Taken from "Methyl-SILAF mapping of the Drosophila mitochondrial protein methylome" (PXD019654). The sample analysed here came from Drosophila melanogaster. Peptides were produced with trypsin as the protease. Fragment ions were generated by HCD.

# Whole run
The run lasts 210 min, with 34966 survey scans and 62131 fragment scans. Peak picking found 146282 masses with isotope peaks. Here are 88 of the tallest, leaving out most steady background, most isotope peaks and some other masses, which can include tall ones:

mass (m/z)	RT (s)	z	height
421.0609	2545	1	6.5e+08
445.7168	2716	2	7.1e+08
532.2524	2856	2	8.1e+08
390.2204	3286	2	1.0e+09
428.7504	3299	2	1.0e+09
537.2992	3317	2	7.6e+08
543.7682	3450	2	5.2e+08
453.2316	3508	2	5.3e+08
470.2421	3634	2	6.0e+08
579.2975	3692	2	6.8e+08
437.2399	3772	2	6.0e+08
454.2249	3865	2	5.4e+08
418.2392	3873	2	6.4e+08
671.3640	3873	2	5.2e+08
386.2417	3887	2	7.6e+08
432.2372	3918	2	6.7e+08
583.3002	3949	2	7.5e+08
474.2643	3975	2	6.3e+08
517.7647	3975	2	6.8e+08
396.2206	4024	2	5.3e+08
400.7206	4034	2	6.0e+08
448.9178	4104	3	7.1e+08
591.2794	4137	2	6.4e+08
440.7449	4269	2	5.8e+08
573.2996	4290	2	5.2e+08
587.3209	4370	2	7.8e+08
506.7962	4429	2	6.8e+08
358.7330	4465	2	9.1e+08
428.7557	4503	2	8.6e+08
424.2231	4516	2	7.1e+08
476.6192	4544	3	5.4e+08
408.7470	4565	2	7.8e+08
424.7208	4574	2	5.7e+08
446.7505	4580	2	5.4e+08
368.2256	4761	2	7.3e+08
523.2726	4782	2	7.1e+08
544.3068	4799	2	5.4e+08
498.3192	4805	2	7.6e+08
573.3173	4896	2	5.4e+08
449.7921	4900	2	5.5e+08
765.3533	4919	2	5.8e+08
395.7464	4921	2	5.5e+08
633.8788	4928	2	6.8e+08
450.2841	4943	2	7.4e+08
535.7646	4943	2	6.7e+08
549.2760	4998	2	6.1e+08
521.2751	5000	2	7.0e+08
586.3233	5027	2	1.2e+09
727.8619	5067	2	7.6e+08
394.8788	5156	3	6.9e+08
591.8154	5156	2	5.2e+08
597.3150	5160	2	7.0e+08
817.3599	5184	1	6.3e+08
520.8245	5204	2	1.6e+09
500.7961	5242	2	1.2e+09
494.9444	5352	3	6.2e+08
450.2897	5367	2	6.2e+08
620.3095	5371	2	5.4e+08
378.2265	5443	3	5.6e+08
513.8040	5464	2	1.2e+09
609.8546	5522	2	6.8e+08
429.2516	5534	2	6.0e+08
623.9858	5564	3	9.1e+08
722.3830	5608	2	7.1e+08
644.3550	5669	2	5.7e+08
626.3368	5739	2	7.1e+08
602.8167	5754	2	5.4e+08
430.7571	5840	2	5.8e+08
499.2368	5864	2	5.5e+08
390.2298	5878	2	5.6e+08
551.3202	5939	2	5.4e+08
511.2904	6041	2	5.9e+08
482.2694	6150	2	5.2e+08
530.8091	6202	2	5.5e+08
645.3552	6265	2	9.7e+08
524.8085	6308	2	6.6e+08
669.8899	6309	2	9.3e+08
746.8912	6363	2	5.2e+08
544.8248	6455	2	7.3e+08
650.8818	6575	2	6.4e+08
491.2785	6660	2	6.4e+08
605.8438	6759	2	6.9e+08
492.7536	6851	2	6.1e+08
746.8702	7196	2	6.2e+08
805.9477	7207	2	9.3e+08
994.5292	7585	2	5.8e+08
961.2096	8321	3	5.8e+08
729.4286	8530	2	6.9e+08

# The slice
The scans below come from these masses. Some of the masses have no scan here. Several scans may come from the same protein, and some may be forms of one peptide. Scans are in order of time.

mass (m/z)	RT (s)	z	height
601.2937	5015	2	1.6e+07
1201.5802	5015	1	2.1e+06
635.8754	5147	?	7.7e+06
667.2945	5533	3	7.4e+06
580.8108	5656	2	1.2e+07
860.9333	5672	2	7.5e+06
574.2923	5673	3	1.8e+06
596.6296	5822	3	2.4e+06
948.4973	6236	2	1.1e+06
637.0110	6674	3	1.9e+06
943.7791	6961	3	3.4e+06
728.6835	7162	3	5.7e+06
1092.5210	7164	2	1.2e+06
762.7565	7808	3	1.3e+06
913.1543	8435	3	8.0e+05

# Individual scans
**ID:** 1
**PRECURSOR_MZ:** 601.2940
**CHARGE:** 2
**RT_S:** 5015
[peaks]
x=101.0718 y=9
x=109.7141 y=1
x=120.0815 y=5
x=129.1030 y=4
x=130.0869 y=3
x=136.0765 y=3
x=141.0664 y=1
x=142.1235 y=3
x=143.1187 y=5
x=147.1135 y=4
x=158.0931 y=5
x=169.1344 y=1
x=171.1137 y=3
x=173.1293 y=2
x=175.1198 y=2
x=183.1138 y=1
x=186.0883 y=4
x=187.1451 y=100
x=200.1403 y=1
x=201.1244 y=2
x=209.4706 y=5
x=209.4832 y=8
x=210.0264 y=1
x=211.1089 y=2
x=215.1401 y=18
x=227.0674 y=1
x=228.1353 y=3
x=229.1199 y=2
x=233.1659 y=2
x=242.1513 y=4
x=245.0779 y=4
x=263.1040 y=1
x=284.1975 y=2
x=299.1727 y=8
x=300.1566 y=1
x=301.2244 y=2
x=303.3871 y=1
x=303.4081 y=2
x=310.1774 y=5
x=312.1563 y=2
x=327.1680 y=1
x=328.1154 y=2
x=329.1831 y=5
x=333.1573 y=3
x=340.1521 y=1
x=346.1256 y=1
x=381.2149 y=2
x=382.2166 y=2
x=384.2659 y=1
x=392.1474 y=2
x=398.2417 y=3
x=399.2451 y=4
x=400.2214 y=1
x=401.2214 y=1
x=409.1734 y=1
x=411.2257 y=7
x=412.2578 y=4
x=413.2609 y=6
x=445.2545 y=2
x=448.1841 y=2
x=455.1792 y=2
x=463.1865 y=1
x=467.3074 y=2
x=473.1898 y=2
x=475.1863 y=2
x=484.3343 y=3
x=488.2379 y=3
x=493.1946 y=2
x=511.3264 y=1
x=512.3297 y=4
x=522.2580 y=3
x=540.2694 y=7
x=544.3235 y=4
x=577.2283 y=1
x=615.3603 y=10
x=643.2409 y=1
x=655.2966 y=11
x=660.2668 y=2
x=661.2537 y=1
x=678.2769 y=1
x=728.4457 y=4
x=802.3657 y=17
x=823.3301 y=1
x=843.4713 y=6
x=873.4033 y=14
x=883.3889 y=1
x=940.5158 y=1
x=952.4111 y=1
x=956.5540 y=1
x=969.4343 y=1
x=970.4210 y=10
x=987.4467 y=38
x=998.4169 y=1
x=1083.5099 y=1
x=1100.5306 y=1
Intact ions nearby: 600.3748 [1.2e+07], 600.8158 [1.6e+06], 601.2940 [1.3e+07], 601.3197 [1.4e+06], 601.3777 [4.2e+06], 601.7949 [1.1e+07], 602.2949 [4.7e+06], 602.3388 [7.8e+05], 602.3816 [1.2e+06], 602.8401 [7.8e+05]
Rank 1: TLNAFDETYK
Certainty: 99%
What each peak is: immonium F at 120.0815 | y1-H2O at 129.1030 | y1-NH3 at 130.0869 | immonium Y at 136.0765 | y1 at 147.1135 | NA-CO internal at 158.0931 | NA internal at 186.0883 | a2 at 187.1451 | LN-CO internal at 200.1403 | b2 at 215.1401 | DE-H2O internal at 227.0674 | LN internal at 228.1353 | DE internal at 245.0779 | FD internal at 263.1040 | LNA internal at 299.1727 | y2 at 310.1774 | b3-NH3 at 312.1563 | DET-H2O internal at 328.1154 | b3 at 329.1831 | NAF internal at 333.1573 | DET internal at 346.1256 | FDE internal at 392.1474 | b4 at 400.2214 | y3 at 411.2257 | NAFD internal at 448.1841 | AFDE internal at 463.1865 | FDET internal at 493.1946 | y4-H2O at 522.2580 | y4 at 540.2694 | y5 at 655.2966 | y6 at 802.3657 | y7 at 873.4033 | y8-H2O at 969.4343 | y8-NH3 at 970.4210 | y8 at 987.4467 | y9-NH3 at 1083.5099 | y9 at 1100.5306

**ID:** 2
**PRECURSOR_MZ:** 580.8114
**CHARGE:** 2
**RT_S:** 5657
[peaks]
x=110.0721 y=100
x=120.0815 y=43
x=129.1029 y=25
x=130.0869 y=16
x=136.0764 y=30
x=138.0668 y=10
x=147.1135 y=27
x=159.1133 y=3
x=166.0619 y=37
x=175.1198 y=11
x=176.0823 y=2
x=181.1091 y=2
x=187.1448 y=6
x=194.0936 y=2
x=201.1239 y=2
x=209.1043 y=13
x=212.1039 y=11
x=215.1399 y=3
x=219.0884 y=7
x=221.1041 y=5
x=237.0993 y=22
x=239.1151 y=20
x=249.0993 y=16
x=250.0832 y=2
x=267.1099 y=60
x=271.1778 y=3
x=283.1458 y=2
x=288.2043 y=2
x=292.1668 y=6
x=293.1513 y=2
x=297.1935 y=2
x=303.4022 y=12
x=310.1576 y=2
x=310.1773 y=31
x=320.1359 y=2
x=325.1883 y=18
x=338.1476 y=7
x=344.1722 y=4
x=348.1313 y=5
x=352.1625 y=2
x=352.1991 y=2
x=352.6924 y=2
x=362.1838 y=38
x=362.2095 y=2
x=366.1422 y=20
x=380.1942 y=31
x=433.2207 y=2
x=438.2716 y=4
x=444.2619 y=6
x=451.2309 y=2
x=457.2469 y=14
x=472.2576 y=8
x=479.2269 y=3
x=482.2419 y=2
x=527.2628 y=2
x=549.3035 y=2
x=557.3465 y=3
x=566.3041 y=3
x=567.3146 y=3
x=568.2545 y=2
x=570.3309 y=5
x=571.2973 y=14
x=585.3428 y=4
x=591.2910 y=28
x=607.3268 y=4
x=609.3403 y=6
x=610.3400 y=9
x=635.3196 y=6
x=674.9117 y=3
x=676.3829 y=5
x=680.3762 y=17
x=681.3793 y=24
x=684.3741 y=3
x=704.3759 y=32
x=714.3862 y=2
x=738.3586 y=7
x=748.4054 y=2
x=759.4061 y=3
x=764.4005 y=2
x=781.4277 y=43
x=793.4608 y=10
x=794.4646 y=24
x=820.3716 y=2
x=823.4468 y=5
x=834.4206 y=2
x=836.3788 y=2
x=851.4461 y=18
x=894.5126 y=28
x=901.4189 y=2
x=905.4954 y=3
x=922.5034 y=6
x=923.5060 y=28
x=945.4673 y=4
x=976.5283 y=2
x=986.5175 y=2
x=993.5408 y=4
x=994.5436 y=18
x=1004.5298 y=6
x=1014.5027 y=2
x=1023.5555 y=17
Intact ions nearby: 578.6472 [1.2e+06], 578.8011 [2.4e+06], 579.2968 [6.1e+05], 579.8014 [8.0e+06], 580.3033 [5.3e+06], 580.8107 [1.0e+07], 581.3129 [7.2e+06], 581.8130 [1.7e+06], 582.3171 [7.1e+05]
Rank 1: HPDLALGFYK
Certainty: 60%
Other contenders: HPDLAGLFYK [30%]
The order of two neighbouring residues is in doubt.
What each peak is, taking the likeliest candidate: immonium H at 110.0721 | immonium F at 120.0815 | y1-H2O at 129.1029 | y1-NH3 at 130.0869 | immonium Y at 136.0764 | y1 at 147.1135 | y2-H2O at 292.1668 | y2-NH3 at 293.1513 | y2 at 310.1773 | b7^2+ at 352.6924 | y3 at 457.2469 | PDLALG internal at 567.3146 | a7 at 676.3829 | b7 at 704.3759 | a8 at 823.4468 | b8 at 851.4461 | a9 at 986.5175 | b9 at 1014.5027 | y9 at 1023.5555

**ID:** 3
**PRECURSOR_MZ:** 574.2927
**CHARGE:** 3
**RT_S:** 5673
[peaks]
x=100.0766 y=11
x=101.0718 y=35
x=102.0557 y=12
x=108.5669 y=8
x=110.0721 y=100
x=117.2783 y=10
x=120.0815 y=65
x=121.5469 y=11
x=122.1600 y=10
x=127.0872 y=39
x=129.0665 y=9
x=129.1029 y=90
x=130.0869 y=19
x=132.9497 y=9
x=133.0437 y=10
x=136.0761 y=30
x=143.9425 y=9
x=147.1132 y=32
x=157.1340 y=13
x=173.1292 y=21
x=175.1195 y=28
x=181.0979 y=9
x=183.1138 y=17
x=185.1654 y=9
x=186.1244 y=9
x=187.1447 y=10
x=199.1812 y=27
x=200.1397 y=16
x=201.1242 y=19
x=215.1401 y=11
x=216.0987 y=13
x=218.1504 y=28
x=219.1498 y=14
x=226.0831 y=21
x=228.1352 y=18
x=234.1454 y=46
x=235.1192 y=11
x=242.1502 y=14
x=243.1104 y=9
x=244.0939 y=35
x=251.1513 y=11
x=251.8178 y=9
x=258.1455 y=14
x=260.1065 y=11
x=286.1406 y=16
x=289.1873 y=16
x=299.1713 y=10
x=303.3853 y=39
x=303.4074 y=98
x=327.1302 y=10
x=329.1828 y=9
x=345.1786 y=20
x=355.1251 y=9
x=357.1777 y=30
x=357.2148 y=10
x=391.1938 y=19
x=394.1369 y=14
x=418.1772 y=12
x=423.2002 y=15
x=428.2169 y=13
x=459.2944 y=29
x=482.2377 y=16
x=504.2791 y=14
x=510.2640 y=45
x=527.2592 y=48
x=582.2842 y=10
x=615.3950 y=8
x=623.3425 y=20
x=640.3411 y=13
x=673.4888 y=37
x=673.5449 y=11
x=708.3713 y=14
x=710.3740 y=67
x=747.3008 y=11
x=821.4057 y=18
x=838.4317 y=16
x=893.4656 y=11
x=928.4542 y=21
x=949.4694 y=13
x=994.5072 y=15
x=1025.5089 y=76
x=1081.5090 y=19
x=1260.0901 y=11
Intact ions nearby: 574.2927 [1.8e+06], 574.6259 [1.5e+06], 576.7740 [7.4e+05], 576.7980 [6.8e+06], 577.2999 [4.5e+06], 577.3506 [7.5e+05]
Rank 1: ANQNVIDQQSLFESK
Certainty: 99%
What each peak is: immonium Q at 101.0718 | immonium E at 102.0557 | immonium F at 120.0815 | y1-H2O at 129.1029 | y1-NH3 at 130.0869 | y1 at 147.1132 | y2 at 234.1454 | QSL internal at 329.1828 | y3-H2O at 345.1786 | IDQ internal at 357.1777 | b5 at 527.2592 | y5 at 623.3425 | b6 at 640.3411 | y6 at 710.3740 | y7-NH3 at 821.4057 | y7 at 838.4317 | y8-NH3 at 949.4694 | y9 at 1081.5090

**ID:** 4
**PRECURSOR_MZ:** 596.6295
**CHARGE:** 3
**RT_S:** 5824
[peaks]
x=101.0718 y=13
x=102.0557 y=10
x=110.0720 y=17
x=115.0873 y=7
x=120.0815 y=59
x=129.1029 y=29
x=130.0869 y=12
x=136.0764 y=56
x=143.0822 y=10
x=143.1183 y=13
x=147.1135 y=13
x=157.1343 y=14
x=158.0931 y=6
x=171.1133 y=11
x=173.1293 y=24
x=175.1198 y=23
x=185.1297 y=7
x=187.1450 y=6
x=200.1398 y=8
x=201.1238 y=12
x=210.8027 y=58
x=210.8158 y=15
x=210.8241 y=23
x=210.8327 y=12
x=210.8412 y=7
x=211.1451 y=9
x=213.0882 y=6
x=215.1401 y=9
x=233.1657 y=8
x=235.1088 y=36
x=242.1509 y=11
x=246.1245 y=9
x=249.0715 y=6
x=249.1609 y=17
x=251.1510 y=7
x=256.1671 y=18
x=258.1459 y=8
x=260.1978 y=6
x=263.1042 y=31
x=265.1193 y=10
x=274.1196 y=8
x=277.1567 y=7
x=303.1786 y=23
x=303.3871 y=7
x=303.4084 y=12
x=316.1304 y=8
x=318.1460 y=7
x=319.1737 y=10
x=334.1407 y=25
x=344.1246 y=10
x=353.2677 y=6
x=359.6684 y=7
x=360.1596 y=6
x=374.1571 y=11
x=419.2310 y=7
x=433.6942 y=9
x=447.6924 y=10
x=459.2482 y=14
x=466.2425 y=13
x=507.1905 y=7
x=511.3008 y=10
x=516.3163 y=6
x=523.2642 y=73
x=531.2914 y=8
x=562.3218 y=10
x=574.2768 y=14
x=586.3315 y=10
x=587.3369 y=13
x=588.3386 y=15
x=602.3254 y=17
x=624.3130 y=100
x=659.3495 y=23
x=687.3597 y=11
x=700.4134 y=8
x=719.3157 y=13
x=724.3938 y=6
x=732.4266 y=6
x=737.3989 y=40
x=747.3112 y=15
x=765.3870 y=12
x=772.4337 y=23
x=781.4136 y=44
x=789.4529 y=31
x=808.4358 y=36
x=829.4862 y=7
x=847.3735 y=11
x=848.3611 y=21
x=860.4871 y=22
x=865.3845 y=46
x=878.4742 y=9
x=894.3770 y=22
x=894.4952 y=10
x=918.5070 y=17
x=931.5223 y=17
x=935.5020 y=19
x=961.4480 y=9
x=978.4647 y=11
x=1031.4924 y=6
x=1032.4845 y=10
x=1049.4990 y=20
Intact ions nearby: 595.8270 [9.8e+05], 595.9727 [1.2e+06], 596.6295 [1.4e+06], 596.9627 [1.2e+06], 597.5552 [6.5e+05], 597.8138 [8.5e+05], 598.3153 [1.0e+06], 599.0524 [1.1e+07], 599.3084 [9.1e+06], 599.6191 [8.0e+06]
Rank 1: IHDHDEFLGAETYLK
Certainty: 99%
What each peak is: immonium E at 102.0557 | immonium H at 110.0720 | immonium F at 120.0815 | y1-H2O at 129.1029 | y1-NH3 at 130.0869 | immonium Y at 136.0764 | y1 at 147.1135 | b2 at 251.1510 | y2 at 260.1978 | b6^2+ at 374.1571 | b7^2+ at 447.6924 | a6 at 719.3157 | y6 at 724.3938 | b6 at 747.3112 | y7 at 781.4136 | b7 at 894.3770 | y8 at 894.4952
Another precursor seems to contribute: DFAAGGISAAVSK (2+, m/z 597.31): b2 at 263.1042 | b3 at 334.1407 | y6 at 562.3218 | y8 at 732.4266 | y9 at 789.4529 | y10 at 860.4871 | y11 at 931.5223

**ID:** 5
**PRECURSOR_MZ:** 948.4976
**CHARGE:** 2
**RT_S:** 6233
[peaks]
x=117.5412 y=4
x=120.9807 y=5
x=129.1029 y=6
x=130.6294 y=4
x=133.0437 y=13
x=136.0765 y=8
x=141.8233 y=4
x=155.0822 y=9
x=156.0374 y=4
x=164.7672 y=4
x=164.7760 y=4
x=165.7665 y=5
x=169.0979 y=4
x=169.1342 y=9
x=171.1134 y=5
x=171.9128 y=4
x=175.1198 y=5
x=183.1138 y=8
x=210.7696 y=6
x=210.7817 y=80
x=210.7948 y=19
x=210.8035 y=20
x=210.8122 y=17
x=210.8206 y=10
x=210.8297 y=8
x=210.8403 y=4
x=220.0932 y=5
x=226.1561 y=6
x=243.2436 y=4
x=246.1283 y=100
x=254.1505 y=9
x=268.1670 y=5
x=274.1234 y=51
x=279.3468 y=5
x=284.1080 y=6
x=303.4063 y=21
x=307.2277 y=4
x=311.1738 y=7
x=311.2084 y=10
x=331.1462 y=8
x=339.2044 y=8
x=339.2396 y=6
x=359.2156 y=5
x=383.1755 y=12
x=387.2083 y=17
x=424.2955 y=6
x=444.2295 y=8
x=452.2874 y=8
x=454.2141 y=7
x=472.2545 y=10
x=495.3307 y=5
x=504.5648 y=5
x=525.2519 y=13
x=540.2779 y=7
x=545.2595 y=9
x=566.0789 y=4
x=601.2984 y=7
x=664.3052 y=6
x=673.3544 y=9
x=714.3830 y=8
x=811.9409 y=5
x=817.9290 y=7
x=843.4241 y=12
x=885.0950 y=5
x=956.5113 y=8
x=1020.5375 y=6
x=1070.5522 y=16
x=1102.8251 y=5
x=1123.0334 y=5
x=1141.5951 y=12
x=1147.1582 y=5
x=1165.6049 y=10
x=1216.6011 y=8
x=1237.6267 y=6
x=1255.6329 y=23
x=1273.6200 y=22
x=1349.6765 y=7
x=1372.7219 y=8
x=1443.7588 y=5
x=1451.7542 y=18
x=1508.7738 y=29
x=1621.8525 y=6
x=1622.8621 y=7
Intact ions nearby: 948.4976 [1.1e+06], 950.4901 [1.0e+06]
Rank 1: C[+57.0215]ILGPVNANLELETSHK picked at isotope +1
Certainty: 99%
What each peak is: y1-H2O at 129.1029 | a1 at 133.0437 | a2 at 246.1283 | GPV internal at 254.1505 | LGP internal at 268.1670 | b2 at 274.1234 | PVN internal at 311.1738 | a3 at 359.2156 | b3 at 387.2083 | b4 at 444.2295 | y4 at 472.2545 | y5 at 601.2984 | y6 at 714.3830 | y7 at 843.4241 | y8 at 956.5113 | y9 at 1070.5522 | y10 at 1141.5951 | y11-H2O at 1237.6267 | y11 at 1255.6329 | y13 at 1451.7542 | y14 at 1508.7738 | y15 at 1621.8525 | y15 isotope at 1622.8621

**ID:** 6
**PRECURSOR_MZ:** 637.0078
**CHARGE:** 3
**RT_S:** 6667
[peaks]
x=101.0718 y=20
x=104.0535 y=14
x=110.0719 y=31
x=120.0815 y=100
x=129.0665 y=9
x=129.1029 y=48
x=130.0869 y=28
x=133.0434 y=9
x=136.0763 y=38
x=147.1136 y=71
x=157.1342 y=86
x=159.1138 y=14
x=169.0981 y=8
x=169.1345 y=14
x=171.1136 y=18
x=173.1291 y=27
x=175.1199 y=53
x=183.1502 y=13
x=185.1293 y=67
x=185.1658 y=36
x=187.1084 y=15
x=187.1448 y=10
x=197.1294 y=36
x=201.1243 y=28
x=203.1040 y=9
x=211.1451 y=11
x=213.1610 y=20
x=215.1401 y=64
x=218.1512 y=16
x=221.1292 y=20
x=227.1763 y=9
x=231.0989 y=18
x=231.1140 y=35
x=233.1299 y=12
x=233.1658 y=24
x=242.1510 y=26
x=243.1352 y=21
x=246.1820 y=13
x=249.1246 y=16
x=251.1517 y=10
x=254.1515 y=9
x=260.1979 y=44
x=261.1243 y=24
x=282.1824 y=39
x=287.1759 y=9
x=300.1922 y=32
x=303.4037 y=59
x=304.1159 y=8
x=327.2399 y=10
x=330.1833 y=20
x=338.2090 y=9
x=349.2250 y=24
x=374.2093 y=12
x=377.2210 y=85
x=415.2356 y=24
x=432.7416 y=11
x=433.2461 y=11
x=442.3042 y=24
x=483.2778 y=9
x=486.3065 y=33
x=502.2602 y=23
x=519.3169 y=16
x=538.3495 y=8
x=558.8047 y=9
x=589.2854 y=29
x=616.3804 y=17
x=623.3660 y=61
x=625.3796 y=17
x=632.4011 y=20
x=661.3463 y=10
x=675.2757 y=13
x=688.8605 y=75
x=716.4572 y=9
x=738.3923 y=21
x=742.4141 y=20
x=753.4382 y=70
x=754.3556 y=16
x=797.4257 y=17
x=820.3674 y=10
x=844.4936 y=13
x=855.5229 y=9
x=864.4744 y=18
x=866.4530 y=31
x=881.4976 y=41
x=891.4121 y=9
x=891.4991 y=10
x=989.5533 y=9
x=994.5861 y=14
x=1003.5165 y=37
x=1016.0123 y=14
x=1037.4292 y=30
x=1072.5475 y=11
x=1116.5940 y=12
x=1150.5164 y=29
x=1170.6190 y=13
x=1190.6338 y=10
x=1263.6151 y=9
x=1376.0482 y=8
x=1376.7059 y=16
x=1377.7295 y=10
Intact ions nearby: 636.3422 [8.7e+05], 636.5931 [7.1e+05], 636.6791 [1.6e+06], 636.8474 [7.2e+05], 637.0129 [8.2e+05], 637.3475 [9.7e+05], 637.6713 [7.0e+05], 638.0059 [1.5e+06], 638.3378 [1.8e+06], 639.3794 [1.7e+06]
Rank 1: ALFTVPYLHQDHPTLR picked at isotope +1
Certainty: 90%
What each peak is: immonium Q at 101.0718 | immonium H at 110.0719 | immonium F at 120.0815 | immonium Y at 136.0763 | a2 at 157.1342 | y1 at 175.1199 | b2 at 185.1293 | PYL internal at 374.2093 | b4-H2O at 415.2356 | b4 at 433.2461 | y4 at 486.3065 | y8^2+ at 502.2602 | y9^2+ at 558.8047 | y5 at 623.3660 | y11^2+ at 688.8605 | y6 at 738.3923 | PYLHQD internal at 754.3556 | y7 at 866.4530 | y8 at 1003.5165 | y9 at 1116.5940 | y11 at 1376.7059

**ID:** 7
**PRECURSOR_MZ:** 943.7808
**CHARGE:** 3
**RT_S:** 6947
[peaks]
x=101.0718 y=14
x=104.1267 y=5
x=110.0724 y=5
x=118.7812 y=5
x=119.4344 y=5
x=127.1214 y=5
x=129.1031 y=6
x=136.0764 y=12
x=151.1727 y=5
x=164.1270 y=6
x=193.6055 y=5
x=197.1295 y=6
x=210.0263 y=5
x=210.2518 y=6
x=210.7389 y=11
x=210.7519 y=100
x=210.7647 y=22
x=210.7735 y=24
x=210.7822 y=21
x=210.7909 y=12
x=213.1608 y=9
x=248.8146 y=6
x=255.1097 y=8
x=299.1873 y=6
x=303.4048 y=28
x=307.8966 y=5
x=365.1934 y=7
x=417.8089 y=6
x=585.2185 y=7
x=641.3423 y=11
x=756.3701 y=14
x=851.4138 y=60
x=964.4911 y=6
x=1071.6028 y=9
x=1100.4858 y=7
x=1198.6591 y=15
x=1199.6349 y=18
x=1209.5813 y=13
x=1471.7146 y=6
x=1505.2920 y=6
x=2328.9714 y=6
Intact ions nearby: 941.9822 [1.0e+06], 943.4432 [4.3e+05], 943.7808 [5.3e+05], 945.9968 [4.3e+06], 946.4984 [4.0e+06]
Rank 1: NIHYLDPSC[+57.0215]QQYVMNIPVNYC[+57.0215]AK picked at isotope +2
Certainty: 90%
What each peak is: immonium Q at 101.0718 | immonium H at 110.0724 | y1-H2O at 129.1031 | immonium Y at 136.0764 | b3 at 365.1934 | b5 at 641.3423 | b6 at 756.3701 | y7 at 851.4138 | y8 at 964.4911 | b9 at 1100.4858 | y10 at 1209.5813 | y12 at 1471.7146

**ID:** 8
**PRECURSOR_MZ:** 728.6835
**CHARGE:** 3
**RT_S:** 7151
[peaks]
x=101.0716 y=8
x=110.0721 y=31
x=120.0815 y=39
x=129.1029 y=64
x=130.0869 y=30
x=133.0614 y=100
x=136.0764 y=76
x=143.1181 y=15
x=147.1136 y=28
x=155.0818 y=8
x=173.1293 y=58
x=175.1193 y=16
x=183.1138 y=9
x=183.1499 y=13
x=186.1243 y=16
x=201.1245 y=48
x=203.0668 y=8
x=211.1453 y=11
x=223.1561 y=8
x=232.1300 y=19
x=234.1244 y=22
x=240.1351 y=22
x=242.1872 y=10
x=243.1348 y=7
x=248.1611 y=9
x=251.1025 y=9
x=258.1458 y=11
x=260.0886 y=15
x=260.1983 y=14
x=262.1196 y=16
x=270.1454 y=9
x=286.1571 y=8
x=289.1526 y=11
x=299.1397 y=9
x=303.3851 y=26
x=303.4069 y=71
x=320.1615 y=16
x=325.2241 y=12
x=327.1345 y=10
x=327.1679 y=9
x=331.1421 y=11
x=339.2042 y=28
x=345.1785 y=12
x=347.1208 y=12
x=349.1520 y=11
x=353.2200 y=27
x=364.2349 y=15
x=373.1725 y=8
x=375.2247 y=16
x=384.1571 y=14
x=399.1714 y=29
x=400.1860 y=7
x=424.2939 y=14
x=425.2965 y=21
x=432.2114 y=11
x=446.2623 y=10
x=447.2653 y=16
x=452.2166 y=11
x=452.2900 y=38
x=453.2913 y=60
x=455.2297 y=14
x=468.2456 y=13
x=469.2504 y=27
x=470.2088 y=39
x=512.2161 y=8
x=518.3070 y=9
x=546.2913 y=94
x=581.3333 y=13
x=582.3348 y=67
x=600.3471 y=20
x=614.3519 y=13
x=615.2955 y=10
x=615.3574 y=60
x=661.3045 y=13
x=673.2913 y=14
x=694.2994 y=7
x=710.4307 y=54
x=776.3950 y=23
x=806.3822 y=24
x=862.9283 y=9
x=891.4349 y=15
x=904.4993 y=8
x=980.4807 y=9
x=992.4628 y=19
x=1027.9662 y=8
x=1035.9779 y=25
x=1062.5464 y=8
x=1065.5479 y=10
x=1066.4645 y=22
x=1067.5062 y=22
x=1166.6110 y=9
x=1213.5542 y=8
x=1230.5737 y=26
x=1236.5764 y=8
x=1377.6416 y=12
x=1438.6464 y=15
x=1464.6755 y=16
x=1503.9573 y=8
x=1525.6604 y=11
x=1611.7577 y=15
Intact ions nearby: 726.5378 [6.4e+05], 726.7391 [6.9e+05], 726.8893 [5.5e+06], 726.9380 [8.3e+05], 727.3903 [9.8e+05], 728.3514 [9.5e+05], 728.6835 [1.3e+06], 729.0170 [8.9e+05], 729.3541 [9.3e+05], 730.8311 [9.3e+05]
Rank 1: ISSDGIFSFYSYRDPNSTK
Certainty: 99%
What each peak is: immonium F at 120.0815 | y1-H2O at 129.1029 | y1-NH3 at 130.0869 | immonium Y at 136.0764 | y1 at 147.1136 | a2 at 173.1293 | b2-H2O at 183.1138 | b2 at 201.1245 | y2 at 248.1611 | SDG internal at 260.0886 | b3-H2O at 270.1454 | SSDG internal at 347.1208 | SDGI internal at 373.1725 | PNST internal at 400.1860 | y4-NH3 at 432.2114 | y5 at 546.2913 | y6 at 661.3045 | y13^2+ at 806.3822 | y14^2+ at 862.9283 | y15^2+ at 891.4349 | y8 at 980.4807 | y17^2+ at 992.4628 | y18^2+ at 1035.9779 | y9 at 1067.5062 | y10-NH3 at 1213.5542 | y10 at 1230.5737 | y11 at 1377.6416 | y12 at 1464.6755 | y13 at 1611.7577

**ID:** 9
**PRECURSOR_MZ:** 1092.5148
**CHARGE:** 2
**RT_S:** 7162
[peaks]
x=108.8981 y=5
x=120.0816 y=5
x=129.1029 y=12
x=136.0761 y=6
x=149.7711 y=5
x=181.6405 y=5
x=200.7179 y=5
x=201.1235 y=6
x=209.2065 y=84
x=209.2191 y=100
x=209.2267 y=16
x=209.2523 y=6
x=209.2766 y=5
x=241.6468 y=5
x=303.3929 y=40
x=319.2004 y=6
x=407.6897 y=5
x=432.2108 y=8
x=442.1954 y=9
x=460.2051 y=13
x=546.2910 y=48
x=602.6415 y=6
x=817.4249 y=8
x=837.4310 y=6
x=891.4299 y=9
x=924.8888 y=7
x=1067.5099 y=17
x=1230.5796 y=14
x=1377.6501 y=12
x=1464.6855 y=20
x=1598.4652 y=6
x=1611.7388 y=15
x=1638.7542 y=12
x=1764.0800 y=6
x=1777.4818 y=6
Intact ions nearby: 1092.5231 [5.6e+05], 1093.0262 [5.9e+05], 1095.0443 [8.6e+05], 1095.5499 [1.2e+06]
The same neutral mass as scan 8, in a different charge state and at about the same time. Shared peaks include that scan's b2, y5, y9, y10, y11, y12, y13 and y15^2+.
Rank 1: ISSDGIFSFYSYRDPNSTK
Certainty: 90%
What each peak is: immonium F at 120.0816 | y1-H2O at 129.1029 | immonium Y at 136.0761 | b2 at 201.1235 | y4-NH3 at 432.2108 | b5-H2O at 442.1954 | b5 at 460.2051 | y5 at 546.2910 | y7 at 817.4249 | y15^2+ at 891.4299 | y9 at 1067.5099 | y10 at 1230.5796 | y11 at 1377.6501 | y12 at 1464.6855 | y13 at 1611.7388 | b14 at 1638.7542

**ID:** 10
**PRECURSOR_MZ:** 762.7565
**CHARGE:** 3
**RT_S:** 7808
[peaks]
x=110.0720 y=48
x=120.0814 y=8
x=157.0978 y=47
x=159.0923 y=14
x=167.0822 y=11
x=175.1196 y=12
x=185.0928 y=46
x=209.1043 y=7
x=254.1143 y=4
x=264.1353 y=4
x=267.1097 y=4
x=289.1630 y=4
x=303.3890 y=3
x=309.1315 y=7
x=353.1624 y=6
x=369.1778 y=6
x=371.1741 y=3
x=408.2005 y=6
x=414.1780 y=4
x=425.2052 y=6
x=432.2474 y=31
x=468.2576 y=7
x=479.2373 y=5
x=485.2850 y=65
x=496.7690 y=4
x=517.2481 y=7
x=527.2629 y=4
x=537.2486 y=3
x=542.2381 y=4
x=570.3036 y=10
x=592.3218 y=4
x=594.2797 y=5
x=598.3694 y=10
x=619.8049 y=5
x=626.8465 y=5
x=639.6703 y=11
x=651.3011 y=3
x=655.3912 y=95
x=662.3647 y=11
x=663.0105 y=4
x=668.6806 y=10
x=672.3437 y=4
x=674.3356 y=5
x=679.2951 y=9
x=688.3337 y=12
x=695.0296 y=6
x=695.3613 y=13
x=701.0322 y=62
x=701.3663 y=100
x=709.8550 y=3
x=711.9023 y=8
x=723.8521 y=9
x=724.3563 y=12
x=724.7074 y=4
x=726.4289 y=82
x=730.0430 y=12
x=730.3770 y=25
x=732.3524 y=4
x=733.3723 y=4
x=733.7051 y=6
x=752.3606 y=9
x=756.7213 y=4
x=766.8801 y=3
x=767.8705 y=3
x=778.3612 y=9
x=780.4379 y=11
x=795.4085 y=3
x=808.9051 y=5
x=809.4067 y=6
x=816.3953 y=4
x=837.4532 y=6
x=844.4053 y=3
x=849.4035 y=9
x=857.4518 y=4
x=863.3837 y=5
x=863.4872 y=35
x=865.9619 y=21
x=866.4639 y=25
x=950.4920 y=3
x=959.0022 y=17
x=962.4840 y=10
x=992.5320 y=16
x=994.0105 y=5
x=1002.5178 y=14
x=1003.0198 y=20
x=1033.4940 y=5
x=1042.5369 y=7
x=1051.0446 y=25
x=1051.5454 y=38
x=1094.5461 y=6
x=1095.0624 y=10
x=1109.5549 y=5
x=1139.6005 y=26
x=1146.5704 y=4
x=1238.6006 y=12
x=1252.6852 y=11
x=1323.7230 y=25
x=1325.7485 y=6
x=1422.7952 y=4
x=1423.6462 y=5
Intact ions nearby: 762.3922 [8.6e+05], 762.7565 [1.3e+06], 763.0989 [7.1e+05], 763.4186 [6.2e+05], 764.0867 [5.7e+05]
Rank 1: unknown

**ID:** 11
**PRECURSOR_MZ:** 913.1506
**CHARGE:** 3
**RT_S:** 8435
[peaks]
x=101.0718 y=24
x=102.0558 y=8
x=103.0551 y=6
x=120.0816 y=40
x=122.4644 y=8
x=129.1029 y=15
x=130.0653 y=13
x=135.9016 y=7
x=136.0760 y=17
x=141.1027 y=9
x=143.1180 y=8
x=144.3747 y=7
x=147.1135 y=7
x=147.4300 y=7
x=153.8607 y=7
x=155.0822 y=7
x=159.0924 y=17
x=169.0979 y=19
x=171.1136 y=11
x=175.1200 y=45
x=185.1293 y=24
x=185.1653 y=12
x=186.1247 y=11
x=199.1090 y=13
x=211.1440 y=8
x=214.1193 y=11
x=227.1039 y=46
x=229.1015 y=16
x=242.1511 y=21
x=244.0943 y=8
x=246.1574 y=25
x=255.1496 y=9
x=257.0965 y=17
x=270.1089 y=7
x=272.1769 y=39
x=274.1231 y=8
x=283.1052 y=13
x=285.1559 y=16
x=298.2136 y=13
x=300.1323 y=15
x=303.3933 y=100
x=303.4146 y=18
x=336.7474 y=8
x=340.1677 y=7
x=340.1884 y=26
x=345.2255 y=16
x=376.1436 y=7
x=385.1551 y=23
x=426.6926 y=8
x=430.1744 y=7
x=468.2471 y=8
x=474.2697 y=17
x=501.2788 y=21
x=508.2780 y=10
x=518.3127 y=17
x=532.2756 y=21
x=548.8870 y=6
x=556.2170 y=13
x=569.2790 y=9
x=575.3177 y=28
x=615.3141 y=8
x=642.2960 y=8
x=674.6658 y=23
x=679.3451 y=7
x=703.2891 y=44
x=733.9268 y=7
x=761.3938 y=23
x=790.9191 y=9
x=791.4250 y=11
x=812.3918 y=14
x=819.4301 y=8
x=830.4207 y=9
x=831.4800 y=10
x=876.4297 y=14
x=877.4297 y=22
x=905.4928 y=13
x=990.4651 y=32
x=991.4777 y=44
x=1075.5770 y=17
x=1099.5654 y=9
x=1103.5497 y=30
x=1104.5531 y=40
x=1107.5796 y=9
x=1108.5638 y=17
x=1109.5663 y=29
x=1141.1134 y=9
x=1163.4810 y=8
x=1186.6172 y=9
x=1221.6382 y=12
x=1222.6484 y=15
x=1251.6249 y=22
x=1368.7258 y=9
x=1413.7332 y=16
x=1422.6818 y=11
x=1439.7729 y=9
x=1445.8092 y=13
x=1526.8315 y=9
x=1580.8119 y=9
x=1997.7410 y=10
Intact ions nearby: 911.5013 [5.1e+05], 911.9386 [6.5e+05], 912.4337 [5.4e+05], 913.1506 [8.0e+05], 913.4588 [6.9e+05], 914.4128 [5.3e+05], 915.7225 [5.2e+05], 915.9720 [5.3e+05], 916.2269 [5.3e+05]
Rank 1: WLGTEPELPSVILNSHMDVVPVFR picked at isotope +2
Certainty: 85%
Other contenders: anything else [15%]
What each peak is: immonium E at 102.0558 | immonium F at 120.0816 | immonium W at 159.0924 | y1 at 175.1200 | a2 at 272.1769 | y4-NH3 at 501.2788 | y4 at 518.3127 | b5-H2O at 569.2790 | y7 at 831.4800 | y16^2+ at 905.4928 | y9 at 1099.5654 | b20^2+ at 1109.5663 | y10 at 1186.6172 | y12 at 1413.7332 | y13 at 1526.8315

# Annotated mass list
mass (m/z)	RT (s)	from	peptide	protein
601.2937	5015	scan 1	TLNAFDETYK	CG3107
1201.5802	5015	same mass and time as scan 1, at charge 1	TLNAFDETYK	CG3107
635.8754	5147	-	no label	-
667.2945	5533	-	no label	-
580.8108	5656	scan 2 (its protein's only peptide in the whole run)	HPDLALGFYK (uncertain)	gammaSnap2, if the peptide is right (rests on one peptide)
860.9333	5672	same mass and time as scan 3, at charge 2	ANQNVIDQQSLFESK	CG3107
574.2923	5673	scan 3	ANQNVIDQQSLFESK	CG3107
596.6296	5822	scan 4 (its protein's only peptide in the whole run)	IHDHDEFLGAETYLK	N-acyl-aliphatic-L-amino acid amidohydrolase (B7FNK6) (rests on one peptide)
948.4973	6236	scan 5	C[+57.0215]ILGPVNANLELETSHK picked at isotope +1	CG3107
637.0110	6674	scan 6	ALFTVPYLHQDHPTLR picked at isotope +1	CG3107
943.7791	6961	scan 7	NIHYLDPSC[+57.0215]QQYVMNIPVNYC[+57.0215]AK picked at isotope +2	CG3107
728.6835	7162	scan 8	ISSDGIFSFYSYRDPNSTK	CG3107
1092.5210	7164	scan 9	ISSDGIFSFYSYRDPNSTK	CG3107
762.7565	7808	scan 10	no label	-
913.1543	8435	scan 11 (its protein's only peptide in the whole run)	WLGTEPELPSVILNSHMDVVPVFR picked at isotope +2	N-acyl-aliphatic-L-amino acid amidohydrolase (B7FNK6) (rests on one peptide)

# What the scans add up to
- Scans 1, 3, 5, 6, 7, 8 and 9: 6 peptides of Presequence protease, mitochondrial (CG3107, Q9V9E3). These scans cover residues 838-876, 904-932, 936-950 and 1013-1029 of its 1034 residues.
- Scans 4 and 11: 2 peptides of N-acyl-aliphatic-L-amino acid amidohydrolase (CG17109-RA, B7FNK6). These scans cover residues 78-101 and 385-399 of its 414 residues.